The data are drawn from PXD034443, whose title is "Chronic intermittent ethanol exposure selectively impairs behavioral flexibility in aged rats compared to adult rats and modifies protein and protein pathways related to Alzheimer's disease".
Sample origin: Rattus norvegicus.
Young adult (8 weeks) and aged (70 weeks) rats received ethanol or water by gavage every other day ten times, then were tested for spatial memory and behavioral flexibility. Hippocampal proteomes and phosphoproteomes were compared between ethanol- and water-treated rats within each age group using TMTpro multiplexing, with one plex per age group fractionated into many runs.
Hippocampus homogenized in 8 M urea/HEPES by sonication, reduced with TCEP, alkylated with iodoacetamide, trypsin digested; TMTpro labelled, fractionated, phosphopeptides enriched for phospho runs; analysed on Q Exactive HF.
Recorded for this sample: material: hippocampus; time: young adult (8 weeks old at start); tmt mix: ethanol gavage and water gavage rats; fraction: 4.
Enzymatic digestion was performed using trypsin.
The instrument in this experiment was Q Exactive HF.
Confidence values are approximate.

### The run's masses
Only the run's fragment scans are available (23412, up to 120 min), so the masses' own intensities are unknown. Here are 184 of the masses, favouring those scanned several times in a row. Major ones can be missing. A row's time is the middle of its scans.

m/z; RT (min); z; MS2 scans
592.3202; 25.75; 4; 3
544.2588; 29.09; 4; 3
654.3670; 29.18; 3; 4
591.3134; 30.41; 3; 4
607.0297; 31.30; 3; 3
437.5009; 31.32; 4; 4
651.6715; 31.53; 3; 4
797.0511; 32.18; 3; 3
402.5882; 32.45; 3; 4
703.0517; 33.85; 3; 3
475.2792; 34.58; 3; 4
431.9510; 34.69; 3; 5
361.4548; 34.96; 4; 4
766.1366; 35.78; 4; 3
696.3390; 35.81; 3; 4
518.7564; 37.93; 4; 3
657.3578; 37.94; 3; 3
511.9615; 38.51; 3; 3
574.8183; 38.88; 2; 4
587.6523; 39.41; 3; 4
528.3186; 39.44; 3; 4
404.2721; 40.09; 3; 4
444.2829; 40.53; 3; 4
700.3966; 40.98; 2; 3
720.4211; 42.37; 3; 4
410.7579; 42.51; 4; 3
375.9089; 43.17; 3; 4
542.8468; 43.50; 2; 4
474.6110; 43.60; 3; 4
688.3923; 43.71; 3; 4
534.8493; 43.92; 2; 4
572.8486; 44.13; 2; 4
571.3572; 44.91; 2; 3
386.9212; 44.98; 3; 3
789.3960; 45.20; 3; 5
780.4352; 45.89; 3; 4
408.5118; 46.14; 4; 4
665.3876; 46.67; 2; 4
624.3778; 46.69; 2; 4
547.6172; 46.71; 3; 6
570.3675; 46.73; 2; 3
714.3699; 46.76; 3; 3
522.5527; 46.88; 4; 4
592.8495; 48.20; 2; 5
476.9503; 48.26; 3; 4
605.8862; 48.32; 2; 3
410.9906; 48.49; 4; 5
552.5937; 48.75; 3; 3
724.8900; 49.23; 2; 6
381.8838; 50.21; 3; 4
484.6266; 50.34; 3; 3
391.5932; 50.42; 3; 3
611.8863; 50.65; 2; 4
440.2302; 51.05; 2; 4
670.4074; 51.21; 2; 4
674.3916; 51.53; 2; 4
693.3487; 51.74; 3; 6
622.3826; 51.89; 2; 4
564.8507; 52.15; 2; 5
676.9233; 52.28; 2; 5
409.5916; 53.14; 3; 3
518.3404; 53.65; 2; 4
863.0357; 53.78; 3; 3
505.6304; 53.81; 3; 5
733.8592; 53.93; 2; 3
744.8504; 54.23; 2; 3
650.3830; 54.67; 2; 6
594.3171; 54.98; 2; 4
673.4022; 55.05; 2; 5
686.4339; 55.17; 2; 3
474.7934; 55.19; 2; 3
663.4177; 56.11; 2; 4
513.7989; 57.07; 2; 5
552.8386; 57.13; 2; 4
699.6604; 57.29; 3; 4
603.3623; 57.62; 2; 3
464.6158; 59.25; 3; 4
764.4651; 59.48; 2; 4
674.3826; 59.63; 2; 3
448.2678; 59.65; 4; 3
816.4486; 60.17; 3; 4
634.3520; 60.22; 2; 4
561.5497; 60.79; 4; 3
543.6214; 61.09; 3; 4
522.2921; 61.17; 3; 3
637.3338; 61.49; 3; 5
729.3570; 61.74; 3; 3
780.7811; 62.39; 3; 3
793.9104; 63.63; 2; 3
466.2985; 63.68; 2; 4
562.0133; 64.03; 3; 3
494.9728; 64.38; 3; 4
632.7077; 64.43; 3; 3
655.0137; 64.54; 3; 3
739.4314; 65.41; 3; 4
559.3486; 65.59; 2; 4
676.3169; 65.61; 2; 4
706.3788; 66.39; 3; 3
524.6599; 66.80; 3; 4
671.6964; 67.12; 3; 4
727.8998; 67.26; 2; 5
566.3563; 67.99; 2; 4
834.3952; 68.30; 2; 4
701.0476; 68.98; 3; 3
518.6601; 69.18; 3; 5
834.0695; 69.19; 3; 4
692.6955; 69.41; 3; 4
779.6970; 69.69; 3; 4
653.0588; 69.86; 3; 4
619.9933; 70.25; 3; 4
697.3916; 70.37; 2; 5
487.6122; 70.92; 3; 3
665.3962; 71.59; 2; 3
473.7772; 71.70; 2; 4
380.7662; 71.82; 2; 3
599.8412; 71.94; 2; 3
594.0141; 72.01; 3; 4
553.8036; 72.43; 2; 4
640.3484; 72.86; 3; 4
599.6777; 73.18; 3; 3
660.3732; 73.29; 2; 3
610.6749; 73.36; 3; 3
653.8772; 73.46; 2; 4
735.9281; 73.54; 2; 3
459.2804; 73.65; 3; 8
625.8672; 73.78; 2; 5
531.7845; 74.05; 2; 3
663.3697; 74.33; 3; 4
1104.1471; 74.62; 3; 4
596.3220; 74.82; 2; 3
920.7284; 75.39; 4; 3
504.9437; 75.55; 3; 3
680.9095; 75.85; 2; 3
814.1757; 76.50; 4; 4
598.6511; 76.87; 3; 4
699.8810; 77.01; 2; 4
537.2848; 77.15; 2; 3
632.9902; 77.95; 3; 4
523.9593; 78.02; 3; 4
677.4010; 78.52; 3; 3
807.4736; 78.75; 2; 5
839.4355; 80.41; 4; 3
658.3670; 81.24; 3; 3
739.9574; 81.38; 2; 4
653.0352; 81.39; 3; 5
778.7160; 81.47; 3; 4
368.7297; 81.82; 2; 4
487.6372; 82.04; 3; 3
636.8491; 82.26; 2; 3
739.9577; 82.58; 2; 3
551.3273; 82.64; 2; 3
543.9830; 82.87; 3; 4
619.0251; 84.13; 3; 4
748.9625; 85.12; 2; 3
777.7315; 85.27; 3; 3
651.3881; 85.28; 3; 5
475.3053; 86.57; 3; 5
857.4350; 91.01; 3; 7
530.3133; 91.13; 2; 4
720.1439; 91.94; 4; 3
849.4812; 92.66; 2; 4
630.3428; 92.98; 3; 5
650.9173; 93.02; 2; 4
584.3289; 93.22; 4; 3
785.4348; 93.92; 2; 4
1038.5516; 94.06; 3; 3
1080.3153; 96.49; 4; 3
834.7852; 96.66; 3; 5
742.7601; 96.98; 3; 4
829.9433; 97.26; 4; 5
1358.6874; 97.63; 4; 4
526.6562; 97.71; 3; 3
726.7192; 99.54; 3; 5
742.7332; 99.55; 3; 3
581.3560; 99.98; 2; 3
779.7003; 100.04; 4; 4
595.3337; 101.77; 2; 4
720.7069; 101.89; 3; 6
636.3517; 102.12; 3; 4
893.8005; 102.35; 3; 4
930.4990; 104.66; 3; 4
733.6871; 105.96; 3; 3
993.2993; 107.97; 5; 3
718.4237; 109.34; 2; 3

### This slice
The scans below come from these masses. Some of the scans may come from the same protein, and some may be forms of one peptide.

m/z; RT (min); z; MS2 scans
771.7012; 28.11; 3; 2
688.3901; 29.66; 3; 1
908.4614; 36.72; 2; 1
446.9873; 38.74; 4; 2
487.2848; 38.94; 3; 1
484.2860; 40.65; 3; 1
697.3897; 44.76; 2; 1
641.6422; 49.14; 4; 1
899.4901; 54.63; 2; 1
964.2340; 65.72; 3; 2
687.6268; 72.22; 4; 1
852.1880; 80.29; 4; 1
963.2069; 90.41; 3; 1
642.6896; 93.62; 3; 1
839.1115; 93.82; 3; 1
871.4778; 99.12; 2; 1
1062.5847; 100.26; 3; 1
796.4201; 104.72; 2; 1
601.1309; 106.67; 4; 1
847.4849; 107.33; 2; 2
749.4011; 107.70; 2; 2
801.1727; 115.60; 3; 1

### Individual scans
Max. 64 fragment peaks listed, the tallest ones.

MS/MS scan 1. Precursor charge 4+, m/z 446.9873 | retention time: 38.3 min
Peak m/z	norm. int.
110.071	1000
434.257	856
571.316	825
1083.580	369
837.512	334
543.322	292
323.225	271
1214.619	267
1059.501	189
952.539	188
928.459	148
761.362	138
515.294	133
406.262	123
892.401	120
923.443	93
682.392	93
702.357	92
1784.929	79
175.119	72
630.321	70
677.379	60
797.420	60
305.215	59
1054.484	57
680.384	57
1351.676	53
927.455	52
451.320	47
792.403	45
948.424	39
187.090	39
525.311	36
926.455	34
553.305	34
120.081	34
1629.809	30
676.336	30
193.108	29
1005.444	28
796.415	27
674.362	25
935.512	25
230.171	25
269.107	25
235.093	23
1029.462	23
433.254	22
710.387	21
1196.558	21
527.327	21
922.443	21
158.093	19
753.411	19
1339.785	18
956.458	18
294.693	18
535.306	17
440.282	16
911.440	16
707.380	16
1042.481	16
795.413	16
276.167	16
Assignment: no peptide assigned

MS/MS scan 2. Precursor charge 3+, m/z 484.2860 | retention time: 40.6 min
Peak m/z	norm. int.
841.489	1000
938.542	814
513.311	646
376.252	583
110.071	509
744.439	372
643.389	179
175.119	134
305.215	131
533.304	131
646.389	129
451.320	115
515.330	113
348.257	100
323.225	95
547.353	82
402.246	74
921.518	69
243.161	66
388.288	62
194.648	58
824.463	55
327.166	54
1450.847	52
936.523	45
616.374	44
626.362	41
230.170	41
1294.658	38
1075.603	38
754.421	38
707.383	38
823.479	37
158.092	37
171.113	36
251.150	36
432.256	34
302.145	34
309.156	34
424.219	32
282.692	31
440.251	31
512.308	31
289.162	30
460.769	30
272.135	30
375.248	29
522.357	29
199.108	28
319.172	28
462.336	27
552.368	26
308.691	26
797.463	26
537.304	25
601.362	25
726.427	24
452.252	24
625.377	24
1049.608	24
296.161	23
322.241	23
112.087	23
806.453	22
Assignment: [TMTpro]-AHPPTQILNR
Conf.: firm, 99%
Fragment annotation: imm H 110.071 | imm R-NH3 112.087 | y1-NH3 158.092 | internal PT-CO 171.113 | y1 175.119 | internal PT 199.108 | y2-NH3 272.135 | y2 289.162 | internal PPT 296.161 | whole tag 305.215 | internal PTQ-H2O 309.156 | internal PTQ 327.166 | a1 348.257 | b1 376.252 | y3 402.246 | internal PPTQ 424.219 | internal PTQI 440.251 | y8-H2O^2 460.769 | b2 513.311 | y4 515.330 | internal PPTQI 537.304 | y5-NH3 626.362 | y5 643.389 | y6-H2O 726.427 | y6 744.439 | y7-H2O 823.479 | y7-NH3 824.463 | y7 841.489 | y8-NH3 921.518 | b6 936.523 | y8 938.542 | b7 1049.608 | y9 1075.603 | precursor 1450.847

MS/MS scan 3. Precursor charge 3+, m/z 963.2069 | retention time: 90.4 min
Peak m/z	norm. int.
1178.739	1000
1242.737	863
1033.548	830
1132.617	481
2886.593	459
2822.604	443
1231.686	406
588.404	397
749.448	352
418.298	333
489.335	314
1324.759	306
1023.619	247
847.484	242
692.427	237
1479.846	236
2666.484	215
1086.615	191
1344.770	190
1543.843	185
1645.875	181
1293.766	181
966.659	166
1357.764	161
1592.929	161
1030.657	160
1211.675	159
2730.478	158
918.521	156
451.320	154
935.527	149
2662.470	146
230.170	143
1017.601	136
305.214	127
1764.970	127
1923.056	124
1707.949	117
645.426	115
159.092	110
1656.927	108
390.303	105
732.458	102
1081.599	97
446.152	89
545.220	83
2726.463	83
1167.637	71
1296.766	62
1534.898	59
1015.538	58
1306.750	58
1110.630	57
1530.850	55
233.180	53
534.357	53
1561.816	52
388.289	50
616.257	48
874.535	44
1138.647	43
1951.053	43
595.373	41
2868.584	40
Assignment: [TMTpro]-IAVGSDADVVIWDPDK[TMTpro]M[Oxidation]K[TMTpro]
Conf.: firm, 99%
Fragment annotation: imm W 159.092 | whole tag 305.214 | a1 390.303 | b1 418.298 | y1 451.320 | b2 489.335 | y2-CH4SO 534.357 | b3 588.404 | b4 645.426 | b5 732.458 | b6 847.484 | b7 918.521 | y3-CH4SO 966.659 | b8-H2O 1015.538 | y3 1030.657 | b8 1033.548 | b9 1132.617 | y5-CH4SO 1178.739 | b10 1231.686 | y5 1242.737 | y6-CH4SO 1293.766 | b11 1344.770 | y6 1357.764 | y7-CH4SO 1479.846 | b12 1530.850 | y7 1543.843 | y8-CH4SO 1592.929 | b13 1645.875 | y8 1656.927

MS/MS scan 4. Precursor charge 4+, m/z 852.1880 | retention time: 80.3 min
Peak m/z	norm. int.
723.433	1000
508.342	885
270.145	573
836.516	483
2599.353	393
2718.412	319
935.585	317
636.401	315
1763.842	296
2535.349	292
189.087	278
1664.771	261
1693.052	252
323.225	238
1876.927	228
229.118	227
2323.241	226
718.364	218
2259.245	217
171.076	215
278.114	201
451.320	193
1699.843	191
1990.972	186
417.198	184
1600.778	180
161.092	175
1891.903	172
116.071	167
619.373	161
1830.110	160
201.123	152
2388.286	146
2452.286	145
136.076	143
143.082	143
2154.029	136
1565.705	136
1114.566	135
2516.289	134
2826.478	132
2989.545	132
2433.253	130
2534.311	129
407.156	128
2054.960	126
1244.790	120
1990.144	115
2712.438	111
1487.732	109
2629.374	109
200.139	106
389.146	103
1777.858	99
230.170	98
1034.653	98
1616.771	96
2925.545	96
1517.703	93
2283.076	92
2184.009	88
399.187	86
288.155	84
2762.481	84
Assignment: [TMTpro]-STVEYNIFEGM[Oxidation]EC[Carbamidomethyl]HGSPLVVISQGK[TMTpro]
Conf.: good, 90%
Fragment annotation: imm Y 136.076 | internal EYN-H2O 389.146 | internal EYN 407.156 | y1 451.320 | y2 508.342 | y3-NH3 619.373 | y3 636.401 | y4 723.433 | y5 836.516 | y6 935.585 | y7 1034.653 | y9 1244.790

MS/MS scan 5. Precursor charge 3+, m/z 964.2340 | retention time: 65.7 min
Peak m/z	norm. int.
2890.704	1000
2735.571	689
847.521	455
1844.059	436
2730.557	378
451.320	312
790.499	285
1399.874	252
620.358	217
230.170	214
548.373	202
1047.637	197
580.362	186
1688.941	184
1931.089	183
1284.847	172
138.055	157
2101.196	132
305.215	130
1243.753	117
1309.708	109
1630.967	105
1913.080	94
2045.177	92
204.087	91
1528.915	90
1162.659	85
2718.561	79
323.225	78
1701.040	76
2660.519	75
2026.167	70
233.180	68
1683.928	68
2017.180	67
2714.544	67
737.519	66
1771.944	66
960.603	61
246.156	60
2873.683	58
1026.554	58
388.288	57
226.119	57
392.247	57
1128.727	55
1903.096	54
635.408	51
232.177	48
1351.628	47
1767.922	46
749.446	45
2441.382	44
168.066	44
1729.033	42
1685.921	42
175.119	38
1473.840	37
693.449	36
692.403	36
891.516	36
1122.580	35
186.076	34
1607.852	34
Assignment: [TMTpro]-K[TMTpro]K[TMTpro]DDETVDSLGPLEK[TMTpro]
Conf.: firm, 99%
Fragment annotation: whole tag 305.215 | y1 451.320 | y2 580.362 | y3 693.449 | b1 737.519 | y4 790.499 | y5 847.521 | y6 960.603 | y7 1047.637 | y8 1162.659 | b3 1284.847 | b4 1399.874 | b5 1528.915 | a7 1701.040 | b7 1729.033 | b8 1844.059 | a9 1903.096 | b9-H2O 1913.080 | b9 1931.089 | b10-H2O 2026.167 | b11 2101.196 | precursor 2890.704

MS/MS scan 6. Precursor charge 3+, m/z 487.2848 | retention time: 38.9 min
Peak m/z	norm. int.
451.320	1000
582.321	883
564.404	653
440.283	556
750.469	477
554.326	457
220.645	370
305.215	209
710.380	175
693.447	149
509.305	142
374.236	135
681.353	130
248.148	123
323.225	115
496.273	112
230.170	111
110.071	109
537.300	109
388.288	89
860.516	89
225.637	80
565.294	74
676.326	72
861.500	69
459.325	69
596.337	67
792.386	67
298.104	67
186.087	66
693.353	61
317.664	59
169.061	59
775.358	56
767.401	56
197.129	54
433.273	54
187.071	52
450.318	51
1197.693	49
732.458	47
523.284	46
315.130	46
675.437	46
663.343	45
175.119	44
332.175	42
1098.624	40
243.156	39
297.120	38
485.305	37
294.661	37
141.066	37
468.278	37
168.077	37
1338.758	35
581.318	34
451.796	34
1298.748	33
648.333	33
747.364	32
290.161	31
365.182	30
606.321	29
Assignment: [TMTpro]-NYQGELK[TMTpro]
Conf.: firm, 99%
Fragment annotation: internal GE-H2O 169.061 | internal QG 186.087 | internal GE 187.071 | internal QGE-H2O 297.120 | whole tag 305.215 | internal QGE 315.130 | y1 451.320 | a2 554.326 | y2 564.404 | b2-NH3 565.294 | b2 582.321 | y3-H2O 675.437 | b3-NH3 693.353 | y3 693.447 | b3 710.380 | y4-H2O 732.458 | y4 750.469 | b4 767.401 | y5-H2O 860.516 | y5-NH3 861.500

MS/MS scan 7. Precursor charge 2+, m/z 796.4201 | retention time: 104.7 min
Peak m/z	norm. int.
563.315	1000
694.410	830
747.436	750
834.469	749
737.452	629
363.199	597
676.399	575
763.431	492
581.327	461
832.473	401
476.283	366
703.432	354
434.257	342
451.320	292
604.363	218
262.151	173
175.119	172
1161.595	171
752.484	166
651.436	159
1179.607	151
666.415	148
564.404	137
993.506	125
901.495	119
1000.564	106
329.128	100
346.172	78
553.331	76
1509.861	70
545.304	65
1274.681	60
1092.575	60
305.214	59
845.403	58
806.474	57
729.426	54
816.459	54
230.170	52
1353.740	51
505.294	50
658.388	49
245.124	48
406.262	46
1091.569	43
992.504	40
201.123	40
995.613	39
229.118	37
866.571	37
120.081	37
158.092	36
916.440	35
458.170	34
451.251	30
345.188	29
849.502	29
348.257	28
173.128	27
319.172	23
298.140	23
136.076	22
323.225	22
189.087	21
Assignment: [TMTpro]-EFIC[Trioxidation]ALSITSR
Conf.: good, 90%
Fragment annotation: imm F 120.081 | y1-NH3 158.092 | internal LS-CO 173.128 | y1 175.119 | internal TS 189.087 | internal LS 201.123 | y2-NH3 245.124 | y2 262.151 | whole tag 305.214 | y3-H2O 345.188 | y3-NH3 346.172 | y3 363.199 | a1 406.262 | b1 434.257 | y4 476.283 | y5-H2O 545.304 | a2 553.331 | y5 563.315 | b2 581.327 | y6-H2O 658.388 | a3 666.415 | y6 676.399 | b3 694.410 | y7-H2O 729.426 | y7 747.436 | b4 845.403 | b5 916.440 | y9-H2O 993.506

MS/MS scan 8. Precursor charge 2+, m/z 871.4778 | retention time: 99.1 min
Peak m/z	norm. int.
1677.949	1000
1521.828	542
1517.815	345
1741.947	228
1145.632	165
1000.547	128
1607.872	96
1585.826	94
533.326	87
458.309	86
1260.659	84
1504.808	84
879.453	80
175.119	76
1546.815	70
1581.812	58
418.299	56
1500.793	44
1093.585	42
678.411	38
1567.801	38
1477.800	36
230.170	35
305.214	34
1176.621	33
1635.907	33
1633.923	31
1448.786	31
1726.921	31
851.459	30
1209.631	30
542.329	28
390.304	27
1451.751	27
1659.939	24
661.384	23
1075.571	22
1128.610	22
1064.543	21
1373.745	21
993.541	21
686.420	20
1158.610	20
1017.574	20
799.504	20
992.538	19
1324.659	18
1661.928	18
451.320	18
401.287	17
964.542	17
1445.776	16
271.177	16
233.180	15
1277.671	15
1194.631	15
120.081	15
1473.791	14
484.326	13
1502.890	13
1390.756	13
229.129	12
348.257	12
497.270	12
Assignment: [TMTpro]-LDQW[Dioxidation]LTTM[Oxidation]LLR
Conf.: tentative, 40%
Fragment annotation: y1 175.119 | y2-NH3 271.177 | whole tag 305.214 | a1 390.304 | y3 401.287 | b1 418.299 | y4-CH4SO 484.326 | b2 533.326 | b3 661.384 | y6-CH4SO 686.420 | y7-CH4SO 799.504 | a4 851.459 | b4 879.453 | a5 964.542 | b5 992.538 | b5 iso1 993.541 | y8-CH4SO 1017.574 | y8-NH3 1064.543 | b6-H2O 1075.571 | b6 1093.585 | y9-CH4SO 1145.632 | b7-H2O 1176.621 | b7 1194.631 | y9 1209.631 | y10-CH4SO 1260.659 | b8-CH4SO 1277.671 | y10 1324.659 | b9-CH4SO 1390.756 | precursor 1741.947

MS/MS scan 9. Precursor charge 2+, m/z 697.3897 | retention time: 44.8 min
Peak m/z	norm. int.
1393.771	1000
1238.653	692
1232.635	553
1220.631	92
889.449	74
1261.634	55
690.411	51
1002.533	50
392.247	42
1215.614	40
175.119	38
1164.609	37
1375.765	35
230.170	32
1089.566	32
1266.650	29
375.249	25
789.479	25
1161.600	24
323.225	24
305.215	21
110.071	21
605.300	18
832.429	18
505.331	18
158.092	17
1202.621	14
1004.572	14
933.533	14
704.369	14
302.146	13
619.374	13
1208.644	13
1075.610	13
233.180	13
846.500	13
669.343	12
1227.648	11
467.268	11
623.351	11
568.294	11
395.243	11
Assignment: [TMTpro]-SLGGAVGSAASGR
Conf.: good, 90%
Fragment annotation: y1-NH3 158.092 | y1 175.119 | y3-NH3 302.146 | whole tag 305.215 | b1 392.247 | b2 505.331 | y7 605.300 | b4 619.374 | b5 690.411 | y8 704.369 | b6 789.479 | y10 832.429 | b7 846.500 | y11 889.449 | b8 933.533 | y12 1002.533 | b9 1004.572 | b10 1075.610 | precursor 1393.771

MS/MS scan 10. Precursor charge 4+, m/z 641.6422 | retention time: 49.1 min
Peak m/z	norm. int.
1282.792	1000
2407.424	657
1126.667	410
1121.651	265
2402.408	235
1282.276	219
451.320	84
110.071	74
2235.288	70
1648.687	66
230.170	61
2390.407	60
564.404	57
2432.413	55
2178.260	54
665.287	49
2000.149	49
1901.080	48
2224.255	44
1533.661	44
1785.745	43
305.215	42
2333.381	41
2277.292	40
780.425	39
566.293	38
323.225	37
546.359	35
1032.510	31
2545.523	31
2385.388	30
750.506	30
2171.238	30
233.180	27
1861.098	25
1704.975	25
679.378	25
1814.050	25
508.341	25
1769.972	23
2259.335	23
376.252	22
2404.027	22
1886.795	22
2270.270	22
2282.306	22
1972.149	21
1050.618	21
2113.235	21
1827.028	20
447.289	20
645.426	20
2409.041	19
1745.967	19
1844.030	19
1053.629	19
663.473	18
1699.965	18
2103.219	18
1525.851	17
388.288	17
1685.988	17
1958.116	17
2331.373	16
Assignment: [TMTpro]-K[TMTpro]EEEK[TMTpro]EQSVLK[TMTpro]
Conf.: good, 90%
Fragment annotation: whole tag 305.215 | y1 451.320 | y2 564.404 | y3 663.473 | y4 750.506 | precursor^2 1282.276 | b6 1685.988 | b7 1814.050 | y10 1827.028 | b8 1901.080 | a9 1972.149 | b9 2000.149 | b10 2113.235

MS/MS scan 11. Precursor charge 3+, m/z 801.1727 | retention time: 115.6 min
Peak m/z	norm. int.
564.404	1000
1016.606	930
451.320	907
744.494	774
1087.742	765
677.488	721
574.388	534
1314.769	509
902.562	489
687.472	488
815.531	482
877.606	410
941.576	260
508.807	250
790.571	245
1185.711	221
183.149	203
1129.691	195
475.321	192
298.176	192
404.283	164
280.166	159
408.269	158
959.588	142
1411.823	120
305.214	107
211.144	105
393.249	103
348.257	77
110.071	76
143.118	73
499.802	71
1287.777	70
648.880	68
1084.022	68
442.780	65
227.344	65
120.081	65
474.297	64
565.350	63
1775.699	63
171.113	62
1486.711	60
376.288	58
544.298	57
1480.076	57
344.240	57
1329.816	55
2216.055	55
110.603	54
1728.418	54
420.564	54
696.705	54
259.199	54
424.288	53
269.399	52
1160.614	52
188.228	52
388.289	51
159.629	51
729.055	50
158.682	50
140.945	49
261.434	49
Assignment: [TMTpro]-VAVLGASGGIGQPLSLLLK[TMTpro]
Conf.: firm, 99%
Fragment annotation: internal AV-CO 143.118 | internal AV 171.113 | internal PL-CO 183.149 | internal PL 211.144 | internal PLS-H2O 280.166 | internal PLS 298.176 | whole tag 305.214 | a1 376.288 | b1 404.283 | y1 451.320 | b2 475.321 | y2 564.404 | b3 574.388 | y3 677.488 | b4 687.472 | b5 744.494 | y4 790.571 | b6 815.531 | y5 877.606 | b7 902.562 | b8-H2O 941.576 | b8 959.588 | b9 1016.606 | y7 1087.742 | b10 1129.691 | b12 1314.769 | b13 1411.823

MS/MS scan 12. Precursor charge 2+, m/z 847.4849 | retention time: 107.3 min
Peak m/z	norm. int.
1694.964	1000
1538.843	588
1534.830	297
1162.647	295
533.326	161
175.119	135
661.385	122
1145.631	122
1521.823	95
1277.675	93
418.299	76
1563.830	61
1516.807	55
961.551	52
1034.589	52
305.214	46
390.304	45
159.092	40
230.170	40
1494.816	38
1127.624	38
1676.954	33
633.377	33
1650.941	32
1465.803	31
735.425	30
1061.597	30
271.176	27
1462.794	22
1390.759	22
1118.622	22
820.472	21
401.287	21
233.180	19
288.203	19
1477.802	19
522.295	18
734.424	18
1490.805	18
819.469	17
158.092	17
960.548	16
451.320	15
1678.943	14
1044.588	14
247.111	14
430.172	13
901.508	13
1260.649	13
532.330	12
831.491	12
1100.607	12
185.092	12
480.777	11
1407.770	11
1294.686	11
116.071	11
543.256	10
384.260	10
Assignment: [TMTpro]-LDQWLTTMLLR
Conf.: firm, 99%
Fragment annotation: y1-NH3 158.092 | imm W 159.092 | y1 175.119 | y2-NH3 271.176 | y2 288.203 | whole tag 305.214 | y3-NH3 384.260 | a1 390.304 | y3 401.287 | b1 418.299 | internal DQW 430.172 | y4 532.330 | b2 533.326 | internal DQWL 543.256 | y5 633.377 | b3 661.385 | y6 734.424 | b5 960.548 | b6 1061.597 | b7 1162.647

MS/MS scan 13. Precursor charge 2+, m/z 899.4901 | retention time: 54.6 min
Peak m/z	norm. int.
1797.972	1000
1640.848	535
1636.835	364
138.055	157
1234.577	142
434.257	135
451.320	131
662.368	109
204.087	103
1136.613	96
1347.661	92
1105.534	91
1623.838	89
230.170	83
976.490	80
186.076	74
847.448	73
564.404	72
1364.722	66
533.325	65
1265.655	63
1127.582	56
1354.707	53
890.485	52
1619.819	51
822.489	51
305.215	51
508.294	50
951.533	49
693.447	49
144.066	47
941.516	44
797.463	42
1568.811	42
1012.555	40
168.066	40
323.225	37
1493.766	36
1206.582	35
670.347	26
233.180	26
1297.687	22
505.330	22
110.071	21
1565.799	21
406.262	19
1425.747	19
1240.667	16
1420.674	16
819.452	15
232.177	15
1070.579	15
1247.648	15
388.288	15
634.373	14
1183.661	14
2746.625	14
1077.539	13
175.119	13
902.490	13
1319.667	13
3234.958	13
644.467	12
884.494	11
Assignment: [TMTpro]-EVEGQEEELK[TMTpro]
Conf.: firm, 99%
Fragment annotation: whole tag 305.215 | a1 406.262 | b1 434.257 | y1 451.320 | a2 505.330 | b2 533.325 | y2 564.404 | a3 634.373 | b3 662.368 | y3 693.447 | a5 819.452 | y4 822.489 | b5 847.448 | precursor-H2O^2 890.485 | y5 951.533 | b6 976.490 | a7 1077.539 | b7 1105.534 | y7 1136.613 | a8 1206.582 | b8 1234.577 | y8-H2O 1247.648 | y8 1265.655 | a9 1319.667 | b9 1347.661 | y9 1364.722 | precursor 1797.972

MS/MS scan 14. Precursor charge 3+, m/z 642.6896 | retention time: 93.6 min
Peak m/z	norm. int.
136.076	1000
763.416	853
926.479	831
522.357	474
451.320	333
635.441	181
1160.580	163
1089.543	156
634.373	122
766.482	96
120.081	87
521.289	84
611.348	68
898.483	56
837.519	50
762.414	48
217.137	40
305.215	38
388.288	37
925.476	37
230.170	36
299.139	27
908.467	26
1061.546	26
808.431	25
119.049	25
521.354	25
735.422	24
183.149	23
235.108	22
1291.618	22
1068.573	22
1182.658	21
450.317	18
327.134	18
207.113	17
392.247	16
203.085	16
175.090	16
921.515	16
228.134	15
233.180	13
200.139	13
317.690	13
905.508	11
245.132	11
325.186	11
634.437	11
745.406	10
Assignment: [TMTpro]-SEIEYYAMLAK[TMTpro]
Conf.: firm, 99%
Fragment annotation: imm Y 136.076 | internal AM-CO 175.090 | internal AM 203.085 | internal YA-CO 207.113 | internal ML-CO 217.137 | internal YA 235.108 | internal ML 245.132 | internal YY-CO 299.139 | whole tag 305.215 | internal YY 327.134 | b1 392.247 | y1 451.320 | b2 521.289 | y2 522.357 | b3 634.373 | y3 635.441 | a4 735.422 | b4-H2O 745.406 | b4 763.416 | y4 766.482 | y5 837.519 | a5 898.483 | b5-H2O 908.467 | b5 926.479 | a6 1061.546 | b6 1089.543 | b7 1160.580 | b8 1291.618

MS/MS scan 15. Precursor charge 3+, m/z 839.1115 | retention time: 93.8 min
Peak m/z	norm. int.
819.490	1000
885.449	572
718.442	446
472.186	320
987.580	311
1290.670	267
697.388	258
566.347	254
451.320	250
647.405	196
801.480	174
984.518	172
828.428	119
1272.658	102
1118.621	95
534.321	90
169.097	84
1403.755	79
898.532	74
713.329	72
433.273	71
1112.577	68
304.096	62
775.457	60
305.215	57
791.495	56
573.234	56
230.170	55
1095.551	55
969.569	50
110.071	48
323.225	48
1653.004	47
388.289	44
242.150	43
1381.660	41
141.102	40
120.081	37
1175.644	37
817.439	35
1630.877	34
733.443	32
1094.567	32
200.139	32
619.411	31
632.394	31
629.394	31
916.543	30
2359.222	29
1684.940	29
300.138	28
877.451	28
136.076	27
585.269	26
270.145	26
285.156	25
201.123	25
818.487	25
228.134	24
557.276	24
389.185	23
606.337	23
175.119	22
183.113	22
Assignment: [TMTpro]-QTLATPAMGDIQVGMMDK[TMTpro]
Conf.: firm, 99%
Fragment annotation: internal PA-CO 141.102 | internal PA 169.097 | internal QV-CO 200.139 | internal QV 228.134 | internal IQ 242.150 | internal ATP 270.145 | internal QVG 285.156 | internal PAM 300.138 | internal MGD 304.096 | whole tag 305.215 | b1 433.273 | y1 451.320 | internal PAMGD 472.186 | b2 534.321 | y2 566.347 | internal PAMGDI 585.269 | a3 619.411 | b3-H2O 629.394 | b3 647.405 | y3 697.388 | b4 718.442 | a5 791.495 | b5-H2O 801.480 | b5 819.490 | y4 828.428 | y5 885.449 | b6-H2O 898.532 | b6 916.543 | b7-H2O 969.569 | y6 984.518 | b7 987.580 | y7-H2O 1094.567 | y7-NH3 1095.551 | y7 1112.577 | b8 1118.621 | b9 1175.644 | b10-H2O 1272.658 | b10 1290.670 | b11 1403.755 | b13 1630.877

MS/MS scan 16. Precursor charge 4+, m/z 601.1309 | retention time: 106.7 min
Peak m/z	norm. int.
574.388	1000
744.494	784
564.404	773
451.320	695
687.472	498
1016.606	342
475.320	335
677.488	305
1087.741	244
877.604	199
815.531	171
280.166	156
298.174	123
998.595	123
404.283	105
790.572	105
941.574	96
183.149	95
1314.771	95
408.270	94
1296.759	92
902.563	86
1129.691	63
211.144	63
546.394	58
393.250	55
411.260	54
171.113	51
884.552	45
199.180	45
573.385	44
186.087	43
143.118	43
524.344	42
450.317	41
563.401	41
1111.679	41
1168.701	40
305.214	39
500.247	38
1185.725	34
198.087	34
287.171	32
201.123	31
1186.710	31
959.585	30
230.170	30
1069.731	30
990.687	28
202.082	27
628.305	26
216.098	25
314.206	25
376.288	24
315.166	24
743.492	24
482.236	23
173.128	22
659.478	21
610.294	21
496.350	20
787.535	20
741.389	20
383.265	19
Same neutral mass as scan 11, at another charge, but 9 min earlier. Recurring here: that scan's b10, b12, y1, y2, y3, y4, y5 and y7.
Assignment: [TMTpro]-VAVLGASGGIGQPLSLLLK[TMTpro]
Conf.: firm, 99%
Fragment annotation: internal AV-CO 143.118 | internal AV 171.113 | internal LS-CO 173.128 | internal PL-CO 183.149 | internal GQ 186.087 | internal GAS-H2O 198.087 | internal LS 201.123 | internal SGG 202.082 | internal PL 211.144 | internal GAS 216.098 | internal PLS-H2O 280.166 | internal PLS 298.174 | whole tag 305.214 | internal LSL 314.206 | internal SGGI 315.166 | a1 376.288 | b1 404.283 | internal PLSL 411.260 | y1 451.320 | b2 475.320 | internal PLSLL 524.344 | a3 546.394 | y2 564.404 | b3 574.388 | y3-H2O 659.478 | y3 677.488 | b4 687.472 | b5 744.494 | a6 787.535 | y4 790.572 | b6 815.531 | y5 877.604 | b7-H2O 884.552 | b7 902.563 | b8-H2O 941.574 | b8 959.585 | y6 990.687 | b9-H2O 998.595 | b9 1016.606 | y7-H2O 1069.731 | y7 1087.741 | b10-H2O 1111.679 | b10 1129.691 | b11-H2O 1168.701 | b11 1186.710 | b12-H2O 1296.759 | b12 1314.771

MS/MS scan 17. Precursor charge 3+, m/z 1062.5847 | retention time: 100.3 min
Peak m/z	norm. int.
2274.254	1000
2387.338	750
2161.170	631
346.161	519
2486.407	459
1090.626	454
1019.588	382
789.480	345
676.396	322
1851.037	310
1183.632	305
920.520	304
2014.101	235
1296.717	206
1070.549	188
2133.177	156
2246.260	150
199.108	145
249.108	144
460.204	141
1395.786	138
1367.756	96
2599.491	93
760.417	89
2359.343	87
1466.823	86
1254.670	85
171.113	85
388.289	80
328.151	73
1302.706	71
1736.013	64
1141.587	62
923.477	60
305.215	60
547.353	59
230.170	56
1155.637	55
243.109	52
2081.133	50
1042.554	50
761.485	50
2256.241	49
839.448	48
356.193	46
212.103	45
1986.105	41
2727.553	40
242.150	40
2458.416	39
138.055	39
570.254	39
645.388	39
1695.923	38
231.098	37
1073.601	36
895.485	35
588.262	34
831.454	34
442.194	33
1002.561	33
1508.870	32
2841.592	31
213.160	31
Assignment: [TMTpro]-KNEIMVAPDK[TMTpro]DYFLIVIQNPTE
Conf.: firm, 98%
Fragment annotation: y2-H2O 231.098 | y2 249.108 | whole tag 305.215 | y3-H2O 328.151 | y3 346.161 | internal IQN 356.193 | y4-H2O 442.194 | y4 460.204 | b2 547.353 | y5-H2O 570.254 | y5 588.262 | internal PDK[TMTpro] 645.388 | b3 676.396 | internal PDK[TMTpro]D 760.417 | a4 761.485 | b4 789.480 | y8-H2O 895.485 | b5 920.520 | internal PDK[TMTpro]DY 923.477 | b6-NH3 1002.561 | b6 1019.588 | internal PDK[TMTpro]DYF 1070.549 | b7-NH3 1073.601 | b7 1090.626 | y10-H2O 1155.637 | b9 1302.706 | b14-NH3 2256.241

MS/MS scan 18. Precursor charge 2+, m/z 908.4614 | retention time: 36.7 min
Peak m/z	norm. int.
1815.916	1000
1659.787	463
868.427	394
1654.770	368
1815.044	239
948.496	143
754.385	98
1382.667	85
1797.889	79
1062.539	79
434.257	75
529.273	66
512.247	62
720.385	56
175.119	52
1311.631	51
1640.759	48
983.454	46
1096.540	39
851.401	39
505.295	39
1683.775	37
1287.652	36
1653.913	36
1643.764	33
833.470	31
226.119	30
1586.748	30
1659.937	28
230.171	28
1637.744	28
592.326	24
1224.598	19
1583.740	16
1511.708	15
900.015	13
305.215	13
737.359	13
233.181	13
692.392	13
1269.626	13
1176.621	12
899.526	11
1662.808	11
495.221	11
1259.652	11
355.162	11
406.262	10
Assignment: [TMTpro]-EASQIDNPQPQER
Conf.: firm, 99%
Fragment annotation: y1 175.119 | whole tag 305.215 | internal PQE 355.162 | a1 406.262 | b1 434.257 | b2 505.295 | y4-NH3 512.247 | y4 529.273 | b3 592.326 | a4 692.392 | b4 720.385 | y6-NH3 737.359 | y6 754.385 | b5 833.470 | y7-NH3 851.401 | y7 868.427 | b6 948.496 | y8 983.454 | b7 1062.539 | y9 1096.540 | y10 1224.598 | a9 1259.652 | b9 1287.652 | y11 1311.631 | y12 1382.667 | precursor 1815.916

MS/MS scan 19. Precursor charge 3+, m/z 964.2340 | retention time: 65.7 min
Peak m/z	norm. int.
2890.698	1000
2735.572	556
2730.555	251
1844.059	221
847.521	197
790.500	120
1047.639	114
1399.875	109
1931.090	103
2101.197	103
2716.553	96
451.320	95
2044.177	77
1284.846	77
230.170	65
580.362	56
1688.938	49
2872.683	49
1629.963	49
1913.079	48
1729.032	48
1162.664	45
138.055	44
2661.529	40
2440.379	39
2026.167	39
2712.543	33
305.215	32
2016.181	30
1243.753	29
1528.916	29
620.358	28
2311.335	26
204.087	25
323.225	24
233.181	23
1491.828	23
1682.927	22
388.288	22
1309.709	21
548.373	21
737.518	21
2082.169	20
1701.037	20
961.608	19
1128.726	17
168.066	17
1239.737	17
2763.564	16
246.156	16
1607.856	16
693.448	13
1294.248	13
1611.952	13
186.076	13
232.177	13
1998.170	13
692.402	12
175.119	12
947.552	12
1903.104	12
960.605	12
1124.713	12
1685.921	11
The same precursor as scan 5 and at about the same time. Shared peaks include that scan's y1, y2, y3, y4, y5, y6, y7 and y8.
Assignment: [TMTpro]-K[TMTpro]K[TMTpro]DDETVDSLGPLEK[TMTpro]
Conf.: firm, 99%
Fragment annotation: whole tag 305.215 | y1 451.320 | y2 580.362 | y3 693.448 | b1 737.518 | y4 790.500 | y5 847.521 | y6 960.605 | y7 1047.639 | y8 1162.664 | b3 1284.846 | b4 1399.875 | y11 1491.828 | b5 1528.916 | b6-H2O 1611.952 | b6 1629.963 | a7 1701.037 | b7 1729.032 | b8 1844.059 | a9 1903.104 | b9-H2O 1913.079 | b9 1931.090 | a10 2016.181 | b10-H2O 2026.167 | b10 2044.177 | b11 2101.197 | b13 2311.335 | b14 2440.379 | precursor 2890.698

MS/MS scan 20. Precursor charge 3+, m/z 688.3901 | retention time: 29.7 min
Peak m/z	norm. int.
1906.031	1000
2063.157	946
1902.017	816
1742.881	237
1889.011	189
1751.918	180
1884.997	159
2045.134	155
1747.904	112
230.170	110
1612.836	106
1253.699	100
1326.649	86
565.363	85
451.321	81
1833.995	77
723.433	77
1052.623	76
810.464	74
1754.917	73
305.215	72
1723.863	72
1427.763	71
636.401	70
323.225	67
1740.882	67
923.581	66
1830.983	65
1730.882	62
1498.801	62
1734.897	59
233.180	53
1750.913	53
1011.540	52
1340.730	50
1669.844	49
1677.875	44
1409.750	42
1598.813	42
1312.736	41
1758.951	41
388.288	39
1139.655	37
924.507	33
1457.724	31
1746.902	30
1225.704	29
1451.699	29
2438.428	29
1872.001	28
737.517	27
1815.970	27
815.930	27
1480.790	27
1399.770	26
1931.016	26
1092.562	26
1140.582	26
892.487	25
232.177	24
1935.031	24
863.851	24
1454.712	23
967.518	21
Assignment: [TMTpro]-K[TMTpro]GEESNSSANK[TMTpro]
Conf.: firm, 99%
Fragment annotation: whole tag 305.215 | y1 451.321 | y2 565.363 | y3 636.401 | y4 723.433 | b1 737.517 | y5 810.464 | b3 923.581 | y6 924.507 | y7 1011.540 | b4 1052.623 | b5 1139.655 | y8 1140.582 | a6 1225.704 | b6 1253.699 | a7 1312.736 | y10 1326.649 | b7 1340.730 | a8 1399.770 | b8-H2O 1409.750 | b8 1427.763 | b9-H2O 1480.790 | b9 1498.801 | b10 1612.836 | precursor 2063.157

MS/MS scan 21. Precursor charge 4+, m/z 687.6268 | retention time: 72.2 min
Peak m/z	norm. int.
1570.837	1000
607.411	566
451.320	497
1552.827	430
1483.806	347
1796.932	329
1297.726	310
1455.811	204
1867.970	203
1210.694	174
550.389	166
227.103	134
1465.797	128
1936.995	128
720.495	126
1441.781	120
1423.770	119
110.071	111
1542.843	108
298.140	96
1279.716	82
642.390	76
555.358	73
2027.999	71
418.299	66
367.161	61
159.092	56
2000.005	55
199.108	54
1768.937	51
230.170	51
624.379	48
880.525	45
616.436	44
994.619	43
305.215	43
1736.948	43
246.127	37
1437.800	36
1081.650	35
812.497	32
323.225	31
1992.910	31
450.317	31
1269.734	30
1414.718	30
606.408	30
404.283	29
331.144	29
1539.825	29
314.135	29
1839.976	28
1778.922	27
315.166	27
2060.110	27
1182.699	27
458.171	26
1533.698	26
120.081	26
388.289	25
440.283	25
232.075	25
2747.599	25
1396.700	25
Assignment: [TMTpro]-K[TMTpro]QESESWSPEAC[Carbamidomethyl]LGVK[TMTpro]
Conf.: firm, 99%
Fragment annotation: imm W 159.092 | internal PE-CO 199.108 | internal PE 227.103 | internal AC[Carbamidomethyl] 232.075 | internal PEA 298.140 | whole tag 305.215 | internal SPE 314.135 | internal C[Carbamidomethyl]LG 331.144 | y1 451.320 | internal PEAC[Carbamidomethyl] 458.171 | y2 550.389 | y3 607.411 | y4 720.495 | y5 880.525 | b3 994.619 | b4 1081.650 | a5 1182.699 | b5 1210.694 | a6 1269.734 | b6-H2O 1279.716 | b6 1297.726 | a7 1455.811 | b7-H2O 1465.797 | b7 1483.806 | a8 1542.843 | b8-H2O 1552.827 | b8 1570.837 | a10 1768.937 | b10-H2O 1778.922 | b10 1796.932 | a11 1839.976 | b11 1867.970 | a12 2000.005 | b12 2027.999

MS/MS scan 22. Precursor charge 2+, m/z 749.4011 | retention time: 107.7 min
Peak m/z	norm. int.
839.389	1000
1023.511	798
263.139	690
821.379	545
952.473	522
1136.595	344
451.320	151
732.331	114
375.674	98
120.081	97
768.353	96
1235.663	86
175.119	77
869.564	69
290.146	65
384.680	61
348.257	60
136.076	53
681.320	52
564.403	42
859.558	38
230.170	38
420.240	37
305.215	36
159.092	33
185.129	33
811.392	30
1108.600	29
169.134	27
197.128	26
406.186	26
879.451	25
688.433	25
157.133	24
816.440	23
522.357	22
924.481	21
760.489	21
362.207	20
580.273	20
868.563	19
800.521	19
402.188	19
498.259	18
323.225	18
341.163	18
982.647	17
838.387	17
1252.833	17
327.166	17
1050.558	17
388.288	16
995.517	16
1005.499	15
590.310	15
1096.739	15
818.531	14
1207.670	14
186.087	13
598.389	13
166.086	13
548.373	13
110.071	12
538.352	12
Assignment: [TMTpro]-DC[Carbamidomethyl]TSALALVPF
Conf.: firm, 99%
Fragment annotation: imm F 120.081 | internal AL-CO 157.133 | y1 166.086 | internal VP-CO 169.134 | internal AL 185.129 | internal VP 197.128 | y2 263.139 | whole tag 305.215 | y3 362.207 | b1 420.240 | b2 580.273 | b3 681.320 | b4 768.353 | a5 811.392 | b5-H2O 821.379 | b5 839.389 | a6 924.481 | b6 952.473 | a7 995.517 | b7-H2O 1005.499 | b7 1023.511 | a8 1108.600 | b8 1136.595 | a9 1207.670 | b9 1235.663

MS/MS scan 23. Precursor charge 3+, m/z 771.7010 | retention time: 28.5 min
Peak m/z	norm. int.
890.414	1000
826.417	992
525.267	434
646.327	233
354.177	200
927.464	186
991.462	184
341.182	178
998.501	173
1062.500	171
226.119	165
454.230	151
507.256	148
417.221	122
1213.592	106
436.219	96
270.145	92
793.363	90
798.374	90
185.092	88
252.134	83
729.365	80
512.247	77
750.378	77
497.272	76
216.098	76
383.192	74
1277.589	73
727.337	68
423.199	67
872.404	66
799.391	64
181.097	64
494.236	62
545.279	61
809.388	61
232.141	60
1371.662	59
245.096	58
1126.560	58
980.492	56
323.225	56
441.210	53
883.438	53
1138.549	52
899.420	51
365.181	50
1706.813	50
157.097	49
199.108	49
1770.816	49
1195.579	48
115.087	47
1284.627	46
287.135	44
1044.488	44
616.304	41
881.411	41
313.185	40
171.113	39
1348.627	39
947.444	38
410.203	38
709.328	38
Assignment: unidentified

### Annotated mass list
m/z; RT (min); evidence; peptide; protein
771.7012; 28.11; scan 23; no label; -
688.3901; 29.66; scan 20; [TMTpro]-K[TMTpro]GEESNSSANK[TMTpro]; Napa
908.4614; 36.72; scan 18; [TMTpro]-EASQIDNPQPQER; Cracd
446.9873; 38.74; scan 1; no label; -
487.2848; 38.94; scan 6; [TMTpro]-NYQGELK[TMTpro]; Gfm1
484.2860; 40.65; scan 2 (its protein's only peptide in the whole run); [TMTpro]-AHPPTQILNR; Otud4 (rests on one peptide)
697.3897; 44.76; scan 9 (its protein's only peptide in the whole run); [TMTpro]-SLGGAVGSAASGR; Znrf2 (rests on one peptide)
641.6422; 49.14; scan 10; [TMTpro]-K[TMTpro]EEEK[TMTpro]EQSVLK[TMTpro]; Rims2
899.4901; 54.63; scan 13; [TMTpro]-EVEGQEEELK[TMTpro]; Cracd
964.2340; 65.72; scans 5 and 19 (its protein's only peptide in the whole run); [TMTpro]-K[TMTpro]K[TMTpro]DDETVDSLGPLEK[TMTpro]; Cdc23 (rests on one peptide)
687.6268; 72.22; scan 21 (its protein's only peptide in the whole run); [TMTpro]-K[TMTpro]QESESWSPEAC[Carbamidomethyl]LGVK[TMTpro]; Rabgef1 (rests on one peptide)
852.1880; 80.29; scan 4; [TMTpro]-STVEYNIFEGM[Oxidation]EC[Carbamidomethyl]HGSPLVVISQGK[TMTpro]; Crmp1
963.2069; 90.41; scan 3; [TMTpro]-IAVGSDADVVIWDPDK[TMTpro]M[Oxidation]K[TMTpro]; Crmp1
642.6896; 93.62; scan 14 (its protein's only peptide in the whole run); [TMTpro]-SEIEYYAMLAK[TMTpro]; Rpl30 (rests on one peptide)
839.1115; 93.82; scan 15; [TMTpro]-QTLATPAMGDIQVGMMDK[TMTpro]; Rims2
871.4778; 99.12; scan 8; [TMTpro]-LDQW[Dioxidation]LTTM[Oxidation]LLR (only a guess); Napa (or a close relative), if the peptide is right
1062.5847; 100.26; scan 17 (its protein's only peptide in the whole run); [TMTpro]-KNEIMVAPDK[TMTpro]DYFLIVIQNPTE; Dynlrb1 (rests on one peptide)
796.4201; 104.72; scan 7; [TMTpro]-EFIC[Trioxidation]ALSITSR; Vsnl1
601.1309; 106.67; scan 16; [TMTpro]-VAVLGASGGIGQPLSLLLK[TMTpro]; Mdh2
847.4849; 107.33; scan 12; [TMTpro]-LDQWLTTMLLR; Napa (or a close relative)
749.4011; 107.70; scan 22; [TMTpro]-DC[Carbamidomethyl]TSALALVPF; Tomm34
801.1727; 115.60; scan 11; [TMTpro]-VAVLGASGGIGQPLSLLLK[TMTpro]; Mdh2

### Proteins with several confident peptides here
- Scans 3 and 4: 2 peptides of Dihydropyrimidinase-related protein 1 (Crmp1, Q62950). These scans cover residues 401-418 and 427-451 of its 572 residues.
- Scans 10 and 15: 2 peptides of Regulating synaptic membrane exocytosis protein 2 (Rims2, Q9JIS1). These scans cover residues 49-59 and 1395-1412 of its 1555 residues.
- Scans 12 and 20: 2 peptides of Alpha-soluble NSF attachment protein (Napa, P54921). These scans cover residues 153-163 and 272-282 of its 295 residues. 1 of the peptides could also come from a close relative. Scan 8 may belong here too.
- Scans 13 and 18: 2 peptides of Capping protein inhibiting regulator of actin dynamics (Cracd, A0ABK0LCY4). These scans cover residues 410-419 and 602-614 of its 1336 residues.